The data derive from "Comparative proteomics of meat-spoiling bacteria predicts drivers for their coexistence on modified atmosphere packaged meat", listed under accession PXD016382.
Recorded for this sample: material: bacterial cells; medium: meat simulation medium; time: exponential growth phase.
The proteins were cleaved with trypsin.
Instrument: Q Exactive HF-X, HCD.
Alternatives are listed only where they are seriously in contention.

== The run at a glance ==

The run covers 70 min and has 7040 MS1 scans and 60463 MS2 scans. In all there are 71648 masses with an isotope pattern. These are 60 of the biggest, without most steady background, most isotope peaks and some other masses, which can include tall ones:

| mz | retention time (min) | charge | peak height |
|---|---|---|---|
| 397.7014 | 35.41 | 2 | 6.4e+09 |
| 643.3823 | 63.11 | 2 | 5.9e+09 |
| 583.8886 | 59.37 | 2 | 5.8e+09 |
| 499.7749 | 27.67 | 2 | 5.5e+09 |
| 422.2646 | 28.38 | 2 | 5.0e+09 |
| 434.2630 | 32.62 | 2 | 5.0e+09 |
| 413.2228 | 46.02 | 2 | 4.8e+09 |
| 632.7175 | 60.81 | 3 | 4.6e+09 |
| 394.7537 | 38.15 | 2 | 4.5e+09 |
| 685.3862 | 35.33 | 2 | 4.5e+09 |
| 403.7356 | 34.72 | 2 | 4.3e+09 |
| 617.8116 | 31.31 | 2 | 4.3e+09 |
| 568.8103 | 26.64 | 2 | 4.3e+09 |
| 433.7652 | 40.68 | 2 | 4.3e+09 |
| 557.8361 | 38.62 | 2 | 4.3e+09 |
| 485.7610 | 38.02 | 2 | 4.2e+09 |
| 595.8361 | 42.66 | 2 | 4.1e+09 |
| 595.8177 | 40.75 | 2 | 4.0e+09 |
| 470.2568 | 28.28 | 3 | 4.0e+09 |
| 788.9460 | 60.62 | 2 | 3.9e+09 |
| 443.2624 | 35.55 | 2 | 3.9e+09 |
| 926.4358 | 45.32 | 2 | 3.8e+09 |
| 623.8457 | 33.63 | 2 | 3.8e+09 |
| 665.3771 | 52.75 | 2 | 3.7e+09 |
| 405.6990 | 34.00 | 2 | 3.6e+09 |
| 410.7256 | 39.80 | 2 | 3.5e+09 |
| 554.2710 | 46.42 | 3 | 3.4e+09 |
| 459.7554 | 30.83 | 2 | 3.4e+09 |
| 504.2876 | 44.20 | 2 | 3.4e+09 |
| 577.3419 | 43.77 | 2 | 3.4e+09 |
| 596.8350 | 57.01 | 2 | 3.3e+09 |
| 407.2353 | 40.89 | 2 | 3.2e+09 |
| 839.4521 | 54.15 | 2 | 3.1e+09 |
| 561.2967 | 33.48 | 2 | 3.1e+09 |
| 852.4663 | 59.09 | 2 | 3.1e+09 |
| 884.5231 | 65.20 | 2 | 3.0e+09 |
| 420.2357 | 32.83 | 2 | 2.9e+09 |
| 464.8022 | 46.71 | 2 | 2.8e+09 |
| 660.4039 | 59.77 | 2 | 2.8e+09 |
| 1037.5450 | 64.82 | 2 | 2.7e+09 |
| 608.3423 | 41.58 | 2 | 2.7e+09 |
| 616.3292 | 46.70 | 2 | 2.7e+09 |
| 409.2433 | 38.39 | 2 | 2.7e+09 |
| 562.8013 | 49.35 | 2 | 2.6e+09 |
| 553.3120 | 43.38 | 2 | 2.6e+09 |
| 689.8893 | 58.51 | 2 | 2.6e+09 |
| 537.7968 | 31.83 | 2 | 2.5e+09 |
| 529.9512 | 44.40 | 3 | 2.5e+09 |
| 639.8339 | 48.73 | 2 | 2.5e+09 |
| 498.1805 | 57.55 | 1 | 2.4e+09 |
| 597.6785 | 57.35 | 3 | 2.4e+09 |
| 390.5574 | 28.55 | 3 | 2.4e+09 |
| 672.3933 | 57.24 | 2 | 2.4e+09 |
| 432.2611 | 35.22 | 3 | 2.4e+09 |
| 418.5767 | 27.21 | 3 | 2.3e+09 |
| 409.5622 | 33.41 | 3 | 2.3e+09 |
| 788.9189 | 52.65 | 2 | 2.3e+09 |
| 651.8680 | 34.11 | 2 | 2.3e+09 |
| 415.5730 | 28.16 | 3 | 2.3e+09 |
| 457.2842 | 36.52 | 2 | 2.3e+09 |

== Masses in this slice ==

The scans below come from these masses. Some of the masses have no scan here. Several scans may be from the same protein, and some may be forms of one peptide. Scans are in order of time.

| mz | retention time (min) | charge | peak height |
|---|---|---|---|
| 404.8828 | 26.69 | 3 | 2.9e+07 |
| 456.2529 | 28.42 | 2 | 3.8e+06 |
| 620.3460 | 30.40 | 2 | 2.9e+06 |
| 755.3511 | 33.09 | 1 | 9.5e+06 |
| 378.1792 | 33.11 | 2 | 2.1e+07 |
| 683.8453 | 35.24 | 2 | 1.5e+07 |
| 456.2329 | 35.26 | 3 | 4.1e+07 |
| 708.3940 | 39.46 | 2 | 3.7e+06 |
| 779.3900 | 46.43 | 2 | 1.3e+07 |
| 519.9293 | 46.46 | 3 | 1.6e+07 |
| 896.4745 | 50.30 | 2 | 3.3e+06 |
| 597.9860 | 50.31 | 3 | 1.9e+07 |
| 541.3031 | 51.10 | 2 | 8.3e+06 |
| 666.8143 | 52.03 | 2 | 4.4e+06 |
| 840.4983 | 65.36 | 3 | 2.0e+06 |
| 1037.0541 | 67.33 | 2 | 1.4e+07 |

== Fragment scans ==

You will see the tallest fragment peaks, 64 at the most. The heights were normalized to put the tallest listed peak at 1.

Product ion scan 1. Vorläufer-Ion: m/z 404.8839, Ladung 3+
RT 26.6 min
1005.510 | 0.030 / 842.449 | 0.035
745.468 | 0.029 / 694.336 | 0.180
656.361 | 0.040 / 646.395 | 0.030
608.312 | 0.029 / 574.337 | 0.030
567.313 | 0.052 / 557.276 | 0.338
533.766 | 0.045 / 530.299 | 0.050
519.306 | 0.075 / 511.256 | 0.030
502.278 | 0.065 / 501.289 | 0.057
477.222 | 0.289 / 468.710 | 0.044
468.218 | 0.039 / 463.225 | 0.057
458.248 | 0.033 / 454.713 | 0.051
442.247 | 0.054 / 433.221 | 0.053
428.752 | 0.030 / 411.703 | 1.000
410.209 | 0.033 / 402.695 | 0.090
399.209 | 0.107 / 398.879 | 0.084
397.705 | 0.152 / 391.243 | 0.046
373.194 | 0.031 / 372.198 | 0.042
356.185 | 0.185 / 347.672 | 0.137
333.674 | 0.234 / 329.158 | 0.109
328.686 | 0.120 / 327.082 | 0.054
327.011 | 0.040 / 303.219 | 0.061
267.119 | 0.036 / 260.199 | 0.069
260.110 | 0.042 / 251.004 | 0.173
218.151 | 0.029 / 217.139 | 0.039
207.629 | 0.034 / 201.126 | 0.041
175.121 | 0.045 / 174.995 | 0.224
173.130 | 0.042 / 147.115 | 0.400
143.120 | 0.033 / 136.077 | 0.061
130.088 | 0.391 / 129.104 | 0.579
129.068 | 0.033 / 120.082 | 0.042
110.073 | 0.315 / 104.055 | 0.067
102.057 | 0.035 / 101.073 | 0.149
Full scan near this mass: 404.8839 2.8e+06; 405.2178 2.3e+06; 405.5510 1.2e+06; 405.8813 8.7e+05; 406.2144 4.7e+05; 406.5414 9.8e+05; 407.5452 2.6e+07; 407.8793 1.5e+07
Assignment: GRDIDHQMIK
Conf.: confident, 99%
Protein: Class I SAM-dependent RNA methyltransferase (CNY62_10755, A0A1D2KLR2)
Peak assignments: Q immonium = 101.073, M immonium = 104.055, H immonium = 110.073, y1-H2O+ = 129.104, y1-NH3+ = 130.088, y1+ = 147.115, internal QM = 260.110, y2+ = 260.199, y5++ = 328.686, b3+ = 329.158, b6++ = 347.672, internal QMI = 373.194, y3+ = 391.243, parent-H2O+++ = 398.879, parent-NH3+++ = 399.209, b7-H2O++ = 402.695, b7++ = 411.703, b4+ = 442.247, b8-H2O++ = 468.218, b8-NH3++ = 468.710, b8++ = 477.222, y4-H2O+ = 501.289, y4-NH3+ = 502.278, y4+ = 519.306, b9++ = 533.766, b5+ = 557.276, y5+ = 656.361, b6+ = 694.336

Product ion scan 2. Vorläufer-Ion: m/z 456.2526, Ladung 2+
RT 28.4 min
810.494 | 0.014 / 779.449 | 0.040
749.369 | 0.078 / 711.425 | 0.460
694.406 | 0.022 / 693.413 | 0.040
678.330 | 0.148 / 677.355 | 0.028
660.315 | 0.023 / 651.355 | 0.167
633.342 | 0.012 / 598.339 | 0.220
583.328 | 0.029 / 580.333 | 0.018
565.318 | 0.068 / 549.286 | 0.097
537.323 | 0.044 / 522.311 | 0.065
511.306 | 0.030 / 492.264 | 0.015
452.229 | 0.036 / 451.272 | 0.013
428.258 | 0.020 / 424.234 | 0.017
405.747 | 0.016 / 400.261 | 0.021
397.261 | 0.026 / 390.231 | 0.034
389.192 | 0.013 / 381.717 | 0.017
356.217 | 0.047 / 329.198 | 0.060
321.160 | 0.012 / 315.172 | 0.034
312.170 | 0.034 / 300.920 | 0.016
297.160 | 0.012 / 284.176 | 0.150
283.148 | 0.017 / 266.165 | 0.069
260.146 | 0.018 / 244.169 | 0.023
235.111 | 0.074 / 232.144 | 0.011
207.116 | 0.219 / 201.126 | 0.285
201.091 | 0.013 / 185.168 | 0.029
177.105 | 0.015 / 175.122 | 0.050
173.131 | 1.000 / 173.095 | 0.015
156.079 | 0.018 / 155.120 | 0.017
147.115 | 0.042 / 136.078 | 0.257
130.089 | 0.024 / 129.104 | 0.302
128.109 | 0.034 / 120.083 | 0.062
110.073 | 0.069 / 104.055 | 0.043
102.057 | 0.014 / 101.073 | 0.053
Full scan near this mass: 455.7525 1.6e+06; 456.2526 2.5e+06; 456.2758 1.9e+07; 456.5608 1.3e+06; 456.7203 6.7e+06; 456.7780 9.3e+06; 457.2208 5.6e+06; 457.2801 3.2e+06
Assignment: MKEALYR picked at isotope +1
Conf.: leaning, 70%
Protein: Pantothenate kinase (coaA, A0A1D2KVT5), if the peptide is right
Peak assignments: E immonium = 102.057, M immonium = 104.055, Y immonium = 136.078, y1+ = 175.122, b2+ = 260.146, y2-NH3+ = 321.160, y6-NH3++ = 381.717, b3+ = 389.192, y6++ = 390.231, y3+ = 451.272, y4+ = 522.311, y5-H2O+ = 633.342, y5+ = 651.355, y6+ = 779.449

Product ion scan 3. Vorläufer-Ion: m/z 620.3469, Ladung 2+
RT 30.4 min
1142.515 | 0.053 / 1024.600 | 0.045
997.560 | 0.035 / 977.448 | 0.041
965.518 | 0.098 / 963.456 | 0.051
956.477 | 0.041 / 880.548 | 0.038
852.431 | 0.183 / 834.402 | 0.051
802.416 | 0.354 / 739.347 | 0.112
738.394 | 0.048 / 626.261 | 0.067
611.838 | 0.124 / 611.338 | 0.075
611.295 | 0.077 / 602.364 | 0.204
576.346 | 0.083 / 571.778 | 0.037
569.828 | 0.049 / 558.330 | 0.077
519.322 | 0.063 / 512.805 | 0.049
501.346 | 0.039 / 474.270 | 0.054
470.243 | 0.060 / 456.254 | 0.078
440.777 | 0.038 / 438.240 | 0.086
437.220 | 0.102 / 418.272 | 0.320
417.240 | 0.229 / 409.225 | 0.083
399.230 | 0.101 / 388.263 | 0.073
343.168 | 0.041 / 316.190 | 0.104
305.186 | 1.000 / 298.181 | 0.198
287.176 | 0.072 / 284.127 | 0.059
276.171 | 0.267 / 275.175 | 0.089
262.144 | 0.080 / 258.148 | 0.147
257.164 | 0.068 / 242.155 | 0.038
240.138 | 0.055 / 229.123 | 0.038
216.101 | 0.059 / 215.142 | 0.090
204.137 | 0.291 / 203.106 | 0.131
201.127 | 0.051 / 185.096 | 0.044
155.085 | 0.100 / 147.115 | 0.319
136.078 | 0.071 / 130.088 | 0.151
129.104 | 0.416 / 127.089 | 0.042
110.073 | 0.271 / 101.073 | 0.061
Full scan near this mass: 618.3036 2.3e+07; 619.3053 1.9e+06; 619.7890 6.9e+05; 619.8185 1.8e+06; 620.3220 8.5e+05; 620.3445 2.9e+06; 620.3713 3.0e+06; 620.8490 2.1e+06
Assignment: TNGSHEIIIQK
Conf.: confident, 99%
Protein: Putative translation regulator (yvyE, A0A1D2LSU4)
Peak assignments: Q immonium = 101.073, H immonium = 110.073, y1-H2O+ = 129.104, y1-NH3+ = 130.088, y1+ = 147.115, b2+ = 216.101, y2-H2O+ = 257.164, y2-NH3+ = 258.148, y2+ = 275.175, y3+ = 388.263, y7++ = 440.777, y4+ = 501.346, y9++ = 512.805, y10++ = 569.828, parent-H2O++ = 611.338, parent-NH3++ = 611.838, b6+ = 626.261, b7+ = 739.347, b8+ = 852.431, b9+ = 965.518, y9+ = 1024.600

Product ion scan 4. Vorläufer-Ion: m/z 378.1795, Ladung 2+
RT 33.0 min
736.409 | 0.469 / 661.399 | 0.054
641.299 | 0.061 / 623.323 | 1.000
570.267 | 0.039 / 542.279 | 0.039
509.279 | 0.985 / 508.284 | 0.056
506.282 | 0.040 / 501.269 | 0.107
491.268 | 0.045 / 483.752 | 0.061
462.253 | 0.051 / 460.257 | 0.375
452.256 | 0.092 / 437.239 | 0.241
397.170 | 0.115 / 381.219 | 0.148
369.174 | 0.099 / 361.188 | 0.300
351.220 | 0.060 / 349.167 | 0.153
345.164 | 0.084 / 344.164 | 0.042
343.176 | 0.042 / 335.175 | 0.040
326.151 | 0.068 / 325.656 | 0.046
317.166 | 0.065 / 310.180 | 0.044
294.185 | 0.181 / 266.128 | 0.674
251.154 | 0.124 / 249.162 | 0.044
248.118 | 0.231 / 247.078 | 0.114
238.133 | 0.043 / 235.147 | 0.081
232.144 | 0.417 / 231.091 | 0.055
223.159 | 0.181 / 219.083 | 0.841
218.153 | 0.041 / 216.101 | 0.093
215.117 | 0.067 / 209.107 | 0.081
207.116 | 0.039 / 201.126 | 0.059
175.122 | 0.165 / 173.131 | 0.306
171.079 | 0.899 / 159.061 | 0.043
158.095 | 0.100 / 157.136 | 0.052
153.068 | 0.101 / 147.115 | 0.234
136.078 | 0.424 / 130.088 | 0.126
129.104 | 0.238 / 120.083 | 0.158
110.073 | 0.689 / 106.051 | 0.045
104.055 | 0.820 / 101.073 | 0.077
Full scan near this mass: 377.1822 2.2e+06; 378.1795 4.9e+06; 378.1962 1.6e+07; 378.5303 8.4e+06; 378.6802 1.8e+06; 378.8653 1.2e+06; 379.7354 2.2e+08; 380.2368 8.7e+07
Assignment: DMGASFK
Conf.: confident, 99%
Protein: Class I SAM-dependent RNA methyltransferase (CNY62_10755, A0A1D2KLR2)
Peak assignments: M immonium = 104.055, F immonium = 120.083, y1-H2O+ = 129.104, y1-NH3+ = 130.088, y1+ = 147.115, internal GAS = 216.101, a2+ = 219.083, b2+ = 247.078, y2+ = 294.185, parent-H2O++ = 369.174, y3+ = 381.219, y4+ = 452.256, y5-H2O+ = 491.268, y5+ = 509.279
Probable second peptide in the scan: MGAHIYVEGR [z=3] - y1+ = 175.122, y2+ = 232.144, y3+ = 361.188, b4+ = 397.170, y4+ = 460.257, y5+ = 623.323, y6+ = 736.409

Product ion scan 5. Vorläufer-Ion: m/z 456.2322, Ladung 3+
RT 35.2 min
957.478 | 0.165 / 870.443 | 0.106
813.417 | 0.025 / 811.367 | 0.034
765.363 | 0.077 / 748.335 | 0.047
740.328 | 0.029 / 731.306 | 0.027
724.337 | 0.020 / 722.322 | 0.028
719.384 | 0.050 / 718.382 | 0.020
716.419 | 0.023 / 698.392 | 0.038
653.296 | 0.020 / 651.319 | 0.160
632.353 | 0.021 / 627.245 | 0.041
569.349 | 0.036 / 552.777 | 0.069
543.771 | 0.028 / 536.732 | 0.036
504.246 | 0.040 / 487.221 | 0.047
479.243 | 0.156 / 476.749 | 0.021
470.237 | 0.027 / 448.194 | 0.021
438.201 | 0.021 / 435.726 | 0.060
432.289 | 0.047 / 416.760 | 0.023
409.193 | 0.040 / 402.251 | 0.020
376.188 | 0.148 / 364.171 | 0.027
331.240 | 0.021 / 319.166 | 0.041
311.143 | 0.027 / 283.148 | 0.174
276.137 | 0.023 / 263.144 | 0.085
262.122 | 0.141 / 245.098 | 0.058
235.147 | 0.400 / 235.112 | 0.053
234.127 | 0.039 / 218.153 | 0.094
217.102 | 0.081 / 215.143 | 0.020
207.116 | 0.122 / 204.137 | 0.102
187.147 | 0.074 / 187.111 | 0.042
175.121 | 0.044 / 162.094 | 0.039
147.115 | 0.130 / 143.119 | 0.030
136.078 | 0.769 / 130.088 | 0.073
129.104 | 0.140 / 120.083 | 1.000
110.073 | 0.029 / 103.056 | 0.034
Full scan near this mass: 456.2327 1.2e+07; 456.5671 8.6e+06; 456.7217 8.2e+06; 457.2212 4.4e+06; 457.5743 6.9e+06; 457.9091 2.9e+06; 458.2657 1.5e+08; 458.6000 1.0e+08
Assignment: VYFSGDEHTIAK
Conf.: confident, 99%
Protein: Class I SAM-dependent RNA methyltransferase (CNY62_10755, A0A1D2KLR2)
Peak assignments: H immonium = 110.073, F immonium = 120.083, y1-H2O+ = 129.104, y1-NH3+ = 130.088, Y immonium = 136.078, y1+ = 147.115, internal TI-CO = 187.147, internal FS-CO = 207.116, internal TI = 215.143, internal FS-H2O = 217.102, y2+ = 218.153, internal FS = 235.112, a2+ = 235.147, b2+ = 263.144, internal YF-CO = 283.148, internal YF = 311.143, y3+ = 331.240, y4+ = 432.289, y8++ = 435.726, y9-H2O++ = 470.237, y9++ = 479.243, y10-H2O++ = 543.771, y10++ = 552.777, y5+ = 569.349, y6+ = 698.392, y7+ = 813.417, y8+ = 870.443, y9+ = 957.478

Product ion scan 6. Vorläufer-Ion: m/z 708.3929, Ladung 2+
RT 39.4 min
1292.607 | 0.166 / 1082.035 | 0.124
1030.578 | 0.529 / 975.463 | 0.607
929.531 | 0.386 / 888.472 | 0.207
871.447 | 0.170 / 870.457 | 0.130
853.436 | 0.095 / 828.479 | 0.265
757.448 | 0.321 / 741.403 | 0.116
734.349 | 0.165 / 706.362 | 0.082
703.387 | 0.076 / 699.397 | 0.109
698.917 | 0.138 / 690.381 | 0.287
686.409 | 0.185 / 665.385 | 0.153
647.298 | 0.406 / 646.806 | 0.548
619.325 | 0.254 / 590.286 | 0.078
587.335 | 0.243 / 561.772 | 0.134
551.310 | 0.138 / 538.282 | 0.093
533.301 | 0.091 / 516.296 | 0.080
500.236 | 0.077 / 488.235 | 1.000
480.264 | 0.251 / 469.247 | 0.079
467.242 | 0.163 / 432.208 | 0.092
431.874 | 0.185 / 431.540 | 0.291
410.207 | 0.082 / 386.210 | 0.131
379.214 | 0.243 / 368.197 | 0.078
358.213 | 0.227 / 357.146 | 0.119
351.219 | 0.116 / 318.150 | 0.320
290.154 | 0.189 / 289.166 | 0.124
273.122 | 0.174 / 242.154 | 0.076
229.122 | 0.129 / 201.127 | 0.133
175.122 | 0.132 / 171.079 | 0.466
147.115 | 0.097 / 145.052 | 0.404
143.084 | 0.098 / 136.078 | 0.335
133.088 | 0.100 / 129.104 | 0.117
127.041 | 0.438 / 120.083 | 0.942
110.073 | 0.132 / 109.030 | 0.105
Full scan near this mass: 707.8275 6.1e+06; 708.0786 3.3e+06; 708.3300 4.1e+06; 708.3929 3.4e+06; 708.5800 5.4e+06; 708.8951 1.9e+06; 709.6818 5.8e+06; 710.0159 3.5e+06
Assignment: SGAGLTTAAVAQNVR
Conf.: confident, 99%
Protein: ADP-dependent (S)-NAD(P)H-hydrate dehydratase (nnrD, A0A1D2K4H4)
Peak assignments: y1+ = 175.122, b4+ = 273.122, a5+ = 358.213, b5-H2O+ = 368.197, b5+ = 386.210, b6-H2O+ = 469.247, y4+ = 516.296, y5+ = 587.335, y6+ = 686.409, y7+ = 757.448, y8+ = 828.479, y9+ = 929.531, y10+ = 1030.578

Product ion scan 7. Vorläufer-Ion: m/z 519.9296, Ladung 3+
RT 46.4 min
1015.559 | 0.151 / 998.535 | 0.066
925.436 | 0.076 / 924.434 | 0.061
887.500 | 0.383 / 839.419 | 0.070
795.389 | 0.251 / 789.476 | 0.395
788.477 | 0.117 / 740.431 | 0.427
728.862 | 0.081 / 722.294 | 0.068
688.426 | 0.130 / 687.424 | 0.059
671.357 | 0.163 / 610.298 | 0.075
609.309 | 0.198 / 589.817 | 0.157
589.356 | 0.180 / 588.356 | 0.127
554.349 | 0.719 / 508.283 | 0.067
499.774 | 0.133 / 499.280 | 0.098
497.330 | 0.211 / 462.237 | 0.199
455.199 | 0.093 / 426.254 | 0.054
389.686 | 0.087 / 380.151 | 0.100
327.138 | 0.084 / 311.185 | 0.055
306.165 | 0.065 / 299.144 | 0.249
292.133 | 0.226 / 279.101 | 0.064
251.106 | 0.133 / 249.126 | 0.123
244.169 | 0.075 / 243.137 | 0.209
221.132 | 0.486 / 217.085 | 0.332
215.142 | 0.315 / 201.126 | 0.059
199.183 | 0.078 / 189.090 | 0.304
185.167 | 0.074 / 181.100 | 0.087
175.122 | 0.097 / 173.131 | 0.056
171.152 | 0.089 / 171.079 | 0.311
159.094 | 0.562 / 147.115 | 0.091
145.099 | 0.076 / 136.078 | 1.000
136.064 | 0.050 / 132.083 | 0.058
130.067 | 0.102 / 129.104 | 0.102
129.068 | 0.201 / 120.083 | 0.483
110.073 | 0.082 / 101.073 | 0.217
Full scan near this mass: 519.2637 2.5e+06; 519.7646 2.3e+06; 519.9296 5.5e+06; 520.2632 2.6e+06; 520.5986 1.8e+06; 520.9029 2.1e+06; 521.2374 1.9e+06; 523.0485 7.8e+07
Assignment: TDYYQFWGPRPK
Conf.: confident, 99%
Protein: Class I SAM-dependent RNA methyltransferase (CNY62_10755, A0A1D2KLR2)
Peak assignments: Q immonium = 101.073, F immonium = 120.083, y1-H2O+ = 129.104, Y immonium = 136.078, y1+ = 147.115, W immonium = 159.094, a2+ = 189.090, b2+ = 217.085, y2+ = 244.169, internal DY-CO = 251.106, internal DY = 279.101, internal YQ = 292.133, internal YY-CO = 299.144, internal GPR = 311.185, internal YY = 327.138, b3+ = 380.151, internal YYQ = 455.199, y4+ = 497.330, y8-NH3++ = 499.774, y8++ = 508.283, y5+ = 554.349, y9++ = 589.817, y10++ = 671.357, y11++ = 728.862, y6+ = 740.431, y7+ = 887.500, y8-NH3+ = 998.535, y8+ = 1015.559
Probable second peptide in the scan: IEWFGSNGK [z=2] - b2+ = 243.137, y5+ = 462.237, y6+ = 609.309, y7+ = 795.389, y8+ = 924.434

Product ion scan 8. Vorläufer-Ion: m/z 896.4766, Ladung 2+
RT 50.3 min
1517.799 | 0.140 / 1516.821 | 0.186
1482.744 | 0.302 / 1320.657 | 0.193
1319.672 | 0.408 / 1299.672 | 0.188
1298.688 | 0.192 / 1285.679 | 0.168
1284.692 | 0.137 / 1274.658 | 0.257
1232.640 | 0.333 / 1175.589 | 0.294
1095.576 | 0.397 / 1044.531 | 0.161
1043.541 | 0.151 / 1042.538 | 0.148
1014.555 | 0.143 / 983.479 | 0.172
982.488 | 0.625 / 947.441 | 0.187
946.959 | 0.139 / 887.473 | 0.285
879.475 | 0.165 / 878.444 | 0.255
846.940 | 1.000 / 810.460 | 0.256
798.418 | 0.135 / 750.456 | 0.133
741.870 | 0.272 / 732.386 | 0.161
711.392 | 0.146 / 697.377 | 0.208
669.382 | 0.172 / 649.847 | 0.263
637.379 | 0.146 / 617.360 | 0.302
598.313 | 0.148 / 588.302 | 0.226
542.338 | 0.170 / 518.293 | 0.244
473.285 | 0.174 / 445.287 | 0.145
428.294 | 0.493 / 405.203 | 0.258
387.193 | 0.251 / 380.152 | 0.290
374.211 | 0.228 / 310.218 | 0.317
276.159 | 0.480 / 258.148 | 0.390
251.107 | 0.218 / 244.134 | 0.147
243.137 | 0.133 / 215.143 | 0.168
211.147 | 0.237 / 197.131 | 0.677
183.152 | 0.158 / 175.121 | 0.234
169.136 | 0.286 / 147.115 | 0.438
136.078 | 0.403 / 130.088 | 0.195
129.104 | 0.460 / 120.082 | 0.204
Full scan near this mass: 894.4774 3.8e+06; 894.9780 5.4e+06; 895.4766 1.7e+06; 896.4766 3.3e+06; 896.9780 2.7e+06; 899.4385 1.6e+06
Assignment: VPIYSHLSYDVLEEK
Conf.: confident, 99%
Protein: Pantothenate kinase (coaA, A0A1D2KVT5)
Peak assignments: y1-H2O+ = 129.104, y1-NH3+ = 130.088, Y immonium = 136.078, y1+ = 147.115, a2+ = 169.136, internal PI-CO = 183.152, b2+ = 197.131, internal PI = 211.147, internal LE-CO = 215.143, internal LE = 243.137, internal YS = 251.107, y2-H2O+ = 258.148, y2+ = 276.159, b3+ = 310.218, internal PIY = 374.211, y3-H2O+ = 387.193, y3+ = 405.203, a4+ = 445.287, b4+ = 473.285, y4+ = 518.293, b10++ = 588.302, y5+ = 617.360, a6+ = 669.382, b6+ = 697.377, internal PIYSHL = 711.392, y6+ = 732.386, y12++ = 741.870, y13++ = 798.418, b7+ = 810.460, y14++ = 846.940, parent-H2O++ = 887.473, y8+ = 982.488, y9+ = 1095.576, b10+ = 1175.589, y10+ = 1232.640, b11+ = 1274.658, y11+ = 1319.672, y12+ = 1482.744

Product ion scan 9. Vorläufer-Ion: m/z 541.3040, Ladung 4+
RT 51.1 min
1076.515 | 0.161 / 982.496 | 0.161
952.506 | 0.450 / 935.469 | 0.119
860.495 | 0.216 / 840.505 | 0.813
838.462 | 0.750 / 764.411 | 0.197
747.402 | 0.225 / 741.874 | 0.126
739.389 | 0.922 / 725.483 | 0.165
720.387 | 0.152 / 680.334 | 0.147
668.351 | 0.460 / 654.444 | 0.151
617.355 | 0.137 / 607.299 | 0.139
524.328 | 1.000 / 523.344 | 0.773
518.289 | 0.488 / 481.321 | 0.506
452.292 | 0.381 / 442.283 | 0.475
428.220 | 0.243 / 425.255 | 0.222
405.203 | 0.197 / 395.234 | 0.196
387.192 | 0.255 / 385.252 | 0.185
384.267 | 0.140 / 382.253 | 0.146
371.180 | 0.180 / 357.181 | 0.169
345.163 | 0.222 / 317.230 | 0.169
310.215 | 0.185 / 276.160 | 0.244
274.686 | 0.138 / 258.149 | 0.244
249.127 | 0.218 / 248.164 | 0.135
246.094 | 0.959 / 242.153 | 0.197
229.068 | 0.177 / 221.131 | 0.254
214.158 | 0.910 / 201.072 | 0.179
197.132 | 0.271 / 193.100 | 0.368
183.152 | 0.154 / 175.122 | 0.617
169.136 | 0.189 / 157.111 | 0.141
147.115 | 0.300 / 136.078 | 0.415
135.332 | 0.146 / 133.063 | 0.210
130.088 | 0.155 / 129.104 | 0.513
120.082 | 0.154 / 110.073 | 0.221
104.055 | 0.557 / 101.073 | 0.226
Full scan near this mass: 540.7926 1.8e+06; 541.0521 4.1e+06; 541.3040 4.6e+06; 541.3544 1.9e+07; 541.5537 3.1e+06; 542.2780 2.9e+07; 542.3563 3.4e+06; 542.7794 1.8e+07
Assignment: QIKVPIYSHLSYDVLEEK picked at isotope +1
Conf.: fairly confident, 90%
Protein: Pantothenate kinase (coaA, A0A1D2KVT5)
Peak assignments: a1+ = 101.073, H immonium = 110.073, y1-H2O+ = 129.104, y1-NH3+ = 130.088, Y immonium = 136.078, y1+ = 147.115, a2+ = 214.158, b2+ = 242.153, y2-H2O+ = 258.149, b5-H2O++ = 274.686, y2+ = 276.160, internal VPI = 310.215, y3-H2O+ = 387.192, y3+ = 405.203, b4-NH3+ = 452.292, y4+ = 518.289, y5+ = 617.355, y12++ = 741.874, b13-NH3++ = 764.411

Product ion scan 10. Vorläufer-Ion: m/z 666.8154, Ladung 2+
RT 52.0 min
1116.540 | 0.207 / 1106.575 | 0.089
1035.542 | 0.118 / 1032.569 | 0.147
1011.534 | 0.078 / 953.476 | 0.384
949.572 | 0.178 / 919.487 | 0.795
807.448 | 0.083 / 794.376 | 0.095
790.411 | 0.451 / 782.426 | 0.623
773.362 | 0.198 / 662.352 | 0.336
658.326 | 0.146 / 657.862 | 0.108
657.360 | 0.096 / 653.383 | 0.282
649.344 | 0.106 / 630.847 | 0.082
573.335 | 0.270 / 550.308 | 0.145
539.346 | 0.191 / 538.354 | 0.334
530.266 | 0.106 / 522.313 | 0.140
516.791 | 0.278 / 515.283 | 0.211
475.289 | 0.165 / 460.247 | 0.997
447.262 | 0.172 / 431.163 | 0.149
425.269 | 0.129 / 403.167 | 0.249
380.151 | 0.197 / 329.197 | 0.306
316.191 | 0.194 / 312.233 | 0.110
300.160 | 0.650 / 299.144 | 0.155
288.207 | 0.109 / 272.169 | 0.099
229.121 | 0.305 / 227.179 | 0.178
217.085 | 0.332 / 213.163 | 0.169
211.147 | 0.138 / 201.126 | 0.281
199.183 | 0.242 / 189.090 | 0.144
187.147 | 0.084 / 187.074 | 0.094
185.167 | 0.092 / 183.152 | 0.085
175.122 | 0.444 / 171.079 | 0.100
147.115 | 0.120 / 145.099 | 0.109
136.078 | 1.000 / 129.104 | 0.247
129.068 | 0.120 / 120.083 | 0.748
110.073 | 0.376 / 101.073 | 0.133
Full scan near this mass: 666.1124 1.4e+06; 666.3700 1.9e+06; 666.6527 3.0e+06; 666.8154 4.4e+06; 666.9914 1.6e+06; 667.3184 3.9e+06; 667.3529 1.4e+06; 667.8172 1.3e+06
Compared with scan 7, this peptide measures about 225.15 Da lighter. Shared peaks include scan 7's b2+ and b3+. Moved by the same mass: scan 7's y5+ to 329.197 (y3+ here), y6+ to 515.283 (y4+ here), y7+ to 662.352 (y5+ here), y8+ to 790.411 (y6+ here).
Assignment: TDYYQFWGPR
Conf.: confident, 99%
Protein: Class I SAM-dependent RNA methyltransferase (CNY62_10755, A0A1D2KLR2)
Peak assignments: Q immonium = 101.073, F immonium = 120.083, Y immonium = 136.078, y1+ = 175.122, a2+ = 189.090, b2+ = 217.085, y3+ = 329.197, b3+ = 380.151, y4+ = 515.283, y5+ = 662.352, y6+ = 790.411, y7+ = 953.476, y8+ = 1116.540

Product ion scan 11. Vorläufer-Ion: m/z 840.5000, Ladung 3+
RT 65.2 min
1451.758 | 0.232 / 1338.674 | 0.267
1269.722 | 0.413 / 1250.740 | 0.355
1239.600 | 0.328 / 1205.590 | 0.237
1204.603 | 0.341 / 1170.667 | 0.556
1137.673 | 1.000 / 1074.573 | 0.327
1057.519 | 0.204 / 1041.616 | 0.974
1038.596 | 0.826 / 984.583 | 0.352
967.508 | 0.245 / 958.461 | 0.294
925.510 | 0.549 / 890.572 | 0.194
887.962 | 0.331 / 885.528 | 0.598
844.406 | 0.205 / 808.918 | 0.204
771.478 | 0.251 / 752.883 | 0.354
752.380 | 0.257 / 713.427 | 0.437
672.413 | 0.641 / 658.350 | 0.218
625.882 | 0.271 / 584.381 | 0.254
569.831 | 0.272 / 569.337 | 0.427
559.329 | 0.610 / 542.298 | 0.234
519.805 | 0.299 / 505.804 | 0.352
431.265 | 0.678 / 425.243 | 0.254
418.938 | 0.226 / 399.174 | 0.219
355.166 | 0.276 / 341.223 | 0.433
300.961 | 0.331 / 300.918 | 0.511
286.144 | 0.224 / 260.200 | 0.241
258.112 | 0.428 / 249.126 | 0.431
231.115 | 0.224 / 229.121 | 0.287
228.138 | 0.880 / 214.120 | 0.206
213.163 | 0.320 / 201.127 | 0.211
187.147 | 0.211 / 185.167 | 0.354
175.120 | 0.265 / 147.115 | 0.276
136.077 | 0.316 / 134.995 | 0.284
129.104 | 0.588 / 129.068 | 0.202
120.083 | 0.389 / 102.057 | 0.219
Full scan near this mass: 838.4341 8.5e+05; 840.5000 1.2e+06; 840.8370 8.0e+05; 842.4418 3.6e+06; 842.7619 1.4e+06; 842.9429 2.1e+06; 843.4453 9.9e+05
Assignment: KQTLIEPDIVIVEGVNVLQGNLK
Conf.: confident, 99%
Protein: Pantothenate kinase (coaA, A0A1D2KVT5)
Peak assignments: E immonium = 102.057, y1-H2O+ = 129.104, y1+ = 147.115, internal IV-CO = 185.167, internal DI-CO = 201.127, internal IV = 213.163, internal VN = 214.120, internal NL = 228.138, internal DI = 229.121, y2+ = 260.200, internal VEG = 286.144, internal VLQ = 341.223, internal PDIV = 425.243, y4+ = 431.265, b9++ = 519.805, y5-NH3+ = 542.298, y5+ = 559.329, b10++ = 569.337, b5+ = 584.381, b11++ = 625.882, y6+ = 672.413, b6+ = 713.427, y7+ = 771.478, y8+ = 885.528, b8+ = 925.510, y9+ = 984.583, b9+ = 1038.596, y10+ = 1041.616, b10+ = 1137.673, y11+ = 1170.667, b11+ = 1250.740, y12+ = 1269.722

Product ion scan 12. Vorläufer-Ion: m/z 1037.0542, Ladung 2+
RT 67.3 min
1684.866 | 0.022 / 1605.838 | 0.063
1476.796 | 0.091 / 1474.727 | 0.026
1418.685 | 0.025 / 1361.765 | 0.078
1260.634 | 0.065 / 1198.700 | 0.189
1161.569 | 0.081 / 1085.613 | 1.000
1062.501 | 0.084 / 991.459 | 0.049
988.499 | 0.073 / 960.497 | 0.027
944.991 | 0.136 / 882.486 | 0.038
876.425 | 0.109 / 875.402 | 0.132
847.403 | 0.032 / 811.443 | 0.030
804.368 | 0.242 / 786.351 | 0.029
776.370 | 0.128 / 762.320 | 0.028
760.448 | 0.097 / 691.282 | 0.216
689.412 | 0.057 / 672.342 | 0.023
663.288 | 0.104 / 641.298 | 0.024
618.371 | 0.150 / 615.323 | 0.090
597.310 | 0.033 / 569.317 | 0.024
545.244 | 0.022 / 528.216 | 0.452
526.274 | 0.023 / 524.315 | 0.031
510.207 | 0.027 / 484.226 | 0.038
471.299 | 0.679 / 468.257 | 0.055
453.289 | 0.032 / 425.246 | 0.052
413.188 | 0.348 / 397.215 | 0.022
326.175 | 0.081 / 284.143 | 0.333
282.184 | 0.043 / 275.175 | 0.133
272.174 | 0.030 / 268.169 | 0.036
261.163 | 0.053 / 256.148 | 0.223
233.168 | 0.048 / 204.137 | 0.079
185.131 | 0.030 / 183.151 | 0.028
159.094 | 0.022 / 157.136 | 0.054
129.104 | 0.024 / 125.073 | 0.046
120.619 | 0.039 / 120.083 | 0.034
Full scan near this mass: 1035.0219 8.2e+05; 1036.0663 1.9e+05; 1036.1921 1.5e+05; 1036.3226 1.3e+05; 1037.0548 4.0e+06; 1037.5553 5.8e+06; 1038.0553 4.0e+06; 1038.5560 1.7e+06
Assignment: ALPWEDYLPLDAAFPVAGK
Conf.: confident, 99%
Protein: Class I SAM-dependent RNA methyltransferase (CNY62_10755, A0A1D2KLR2)
Peak assignments: F immonium = 120.083, y1-H2O+ = 129.104, a2+ = 157.136, W immonium = 159.094, b2+ = 185.131, y2+ = 204.137, internal PW-CO = 256.148, internal PVA = 268.169, y3+ = 275.175, b3+ = 282.184, internal PW = 284.143, internal PLD = 326.175, internal PLDA = 397.215, internal PWE = 413.188, y5+ = 471.299, internal LPWE = 526.274, internal PWED = 528.216, a5+ = 569.317, b5+ = 597.310, y6+ = 618.371, y7+ = 689.412, internal PWEDY = 691.282, y8+ = 760.448, internal PWEDYL = 804.368, b7+ = 875.402, y17++ = 944.991, a8+ = 960.497, b8+ = 988.499, y11+ = 1085.613, y12+ = 1198.700, y13+ = 1361.765, y14+ = 1476.796, y15+ = 1605.838
Probable second peptide in the scan: FLEPIDVVVADGFGEDVPR [z=2] - b2+ = 261.163, y2+ = 272.174, y5+ = 615.323, y6+ = 672.342, y9+ = 991.459, y10+ = 1062.501, y11+ = 1161.569, y12+ = 1260.634, y16+ = 1684.866

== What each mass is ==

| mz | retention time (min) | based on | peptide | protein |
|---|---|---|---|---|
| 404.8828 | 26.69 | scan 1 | GRDIDHQMIK | Class I SAM-dependent RNA methyltransferase (A0A1D2KLR2) |
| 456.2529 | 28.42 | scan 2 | MKEALYR picked at isotope +1 (uncertain) | coaA, if the peptide is right |
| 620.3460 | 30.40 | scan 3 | TNGSHEIIIQK | yvyE |
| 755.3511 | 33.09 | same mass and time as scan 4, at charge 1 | DMGASFK | Class I SAM-dependent RNA methyltransferase (A0A1D2KLR2) |
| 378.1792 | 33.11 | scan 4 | DMGASFK | Class I SAM-dependent RNA methyltransferase (A0A1D2KLR2) |
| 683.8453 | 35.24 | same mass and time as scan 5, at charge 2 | VYFSGDEHTIAK | Class I SAM-dependent RNA methyltransferase (A0A1D2KLR2) |
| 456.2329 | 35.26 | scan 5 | VYFSGDEHTIAK | Class I SAM-dependent RNA methyltransferase (A0A1D2KLR2) |
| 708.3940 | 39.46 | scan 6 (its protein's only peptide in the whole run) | SGAGLTTAAVAQNVR | nnrD (rests on one peptide) |
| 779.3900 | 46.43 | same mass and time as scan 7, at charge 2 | TDYYQFWGPRPK | Class I SAM-dependent RNA methyltransferase (A0A1D2KLR2) |
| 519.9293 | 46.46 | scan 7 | TDYYQFWGPRPK | Class I SAM-dependent RNA methyltransferase (A0A1D2KLR2) |
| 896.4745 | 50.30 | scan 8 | VPIYSHLSYDVLEEK | coaA |
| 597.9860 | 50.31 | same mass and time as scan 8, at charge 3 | VPIYSHLSYDVLEEK | coaA |
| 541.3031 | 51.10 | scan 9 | QIKVPIYSHLSYDVLEEK picked at isotope +1 | coaA |
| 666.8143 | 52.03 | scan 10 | TDYYQFWGPR | Class I SAM-dependent RNA methyltransferase (A0A1D2KLR2) |
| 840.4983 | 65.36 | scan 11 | KQTLIEPDIVIVEGVNVLQGNLK | coaA |
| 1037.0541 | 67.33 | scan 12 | ALPWEDYLPLDAAFPVAGK | Class I SAM-dependent RNA methyltransferase (A0A1D2KLR2) |

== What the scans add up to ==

- Scans 1, 4, 5, 7, 10 and 12: 6 peptides of Class I SAM-dependent RNA methyltransferase (CNY62_10755, A0A1D2KLR2). These scans cover residues 37-48, 80-98, 258-267, 324-330 and 367-378 of its 384 residues.
- Scans 8, 9 and 11: 3 peptides of Pantothenate kinase (coaA, A0A1D2KVT5). These scans cover residues 163-203 of its 305 residues. Scan 2 may belong here too.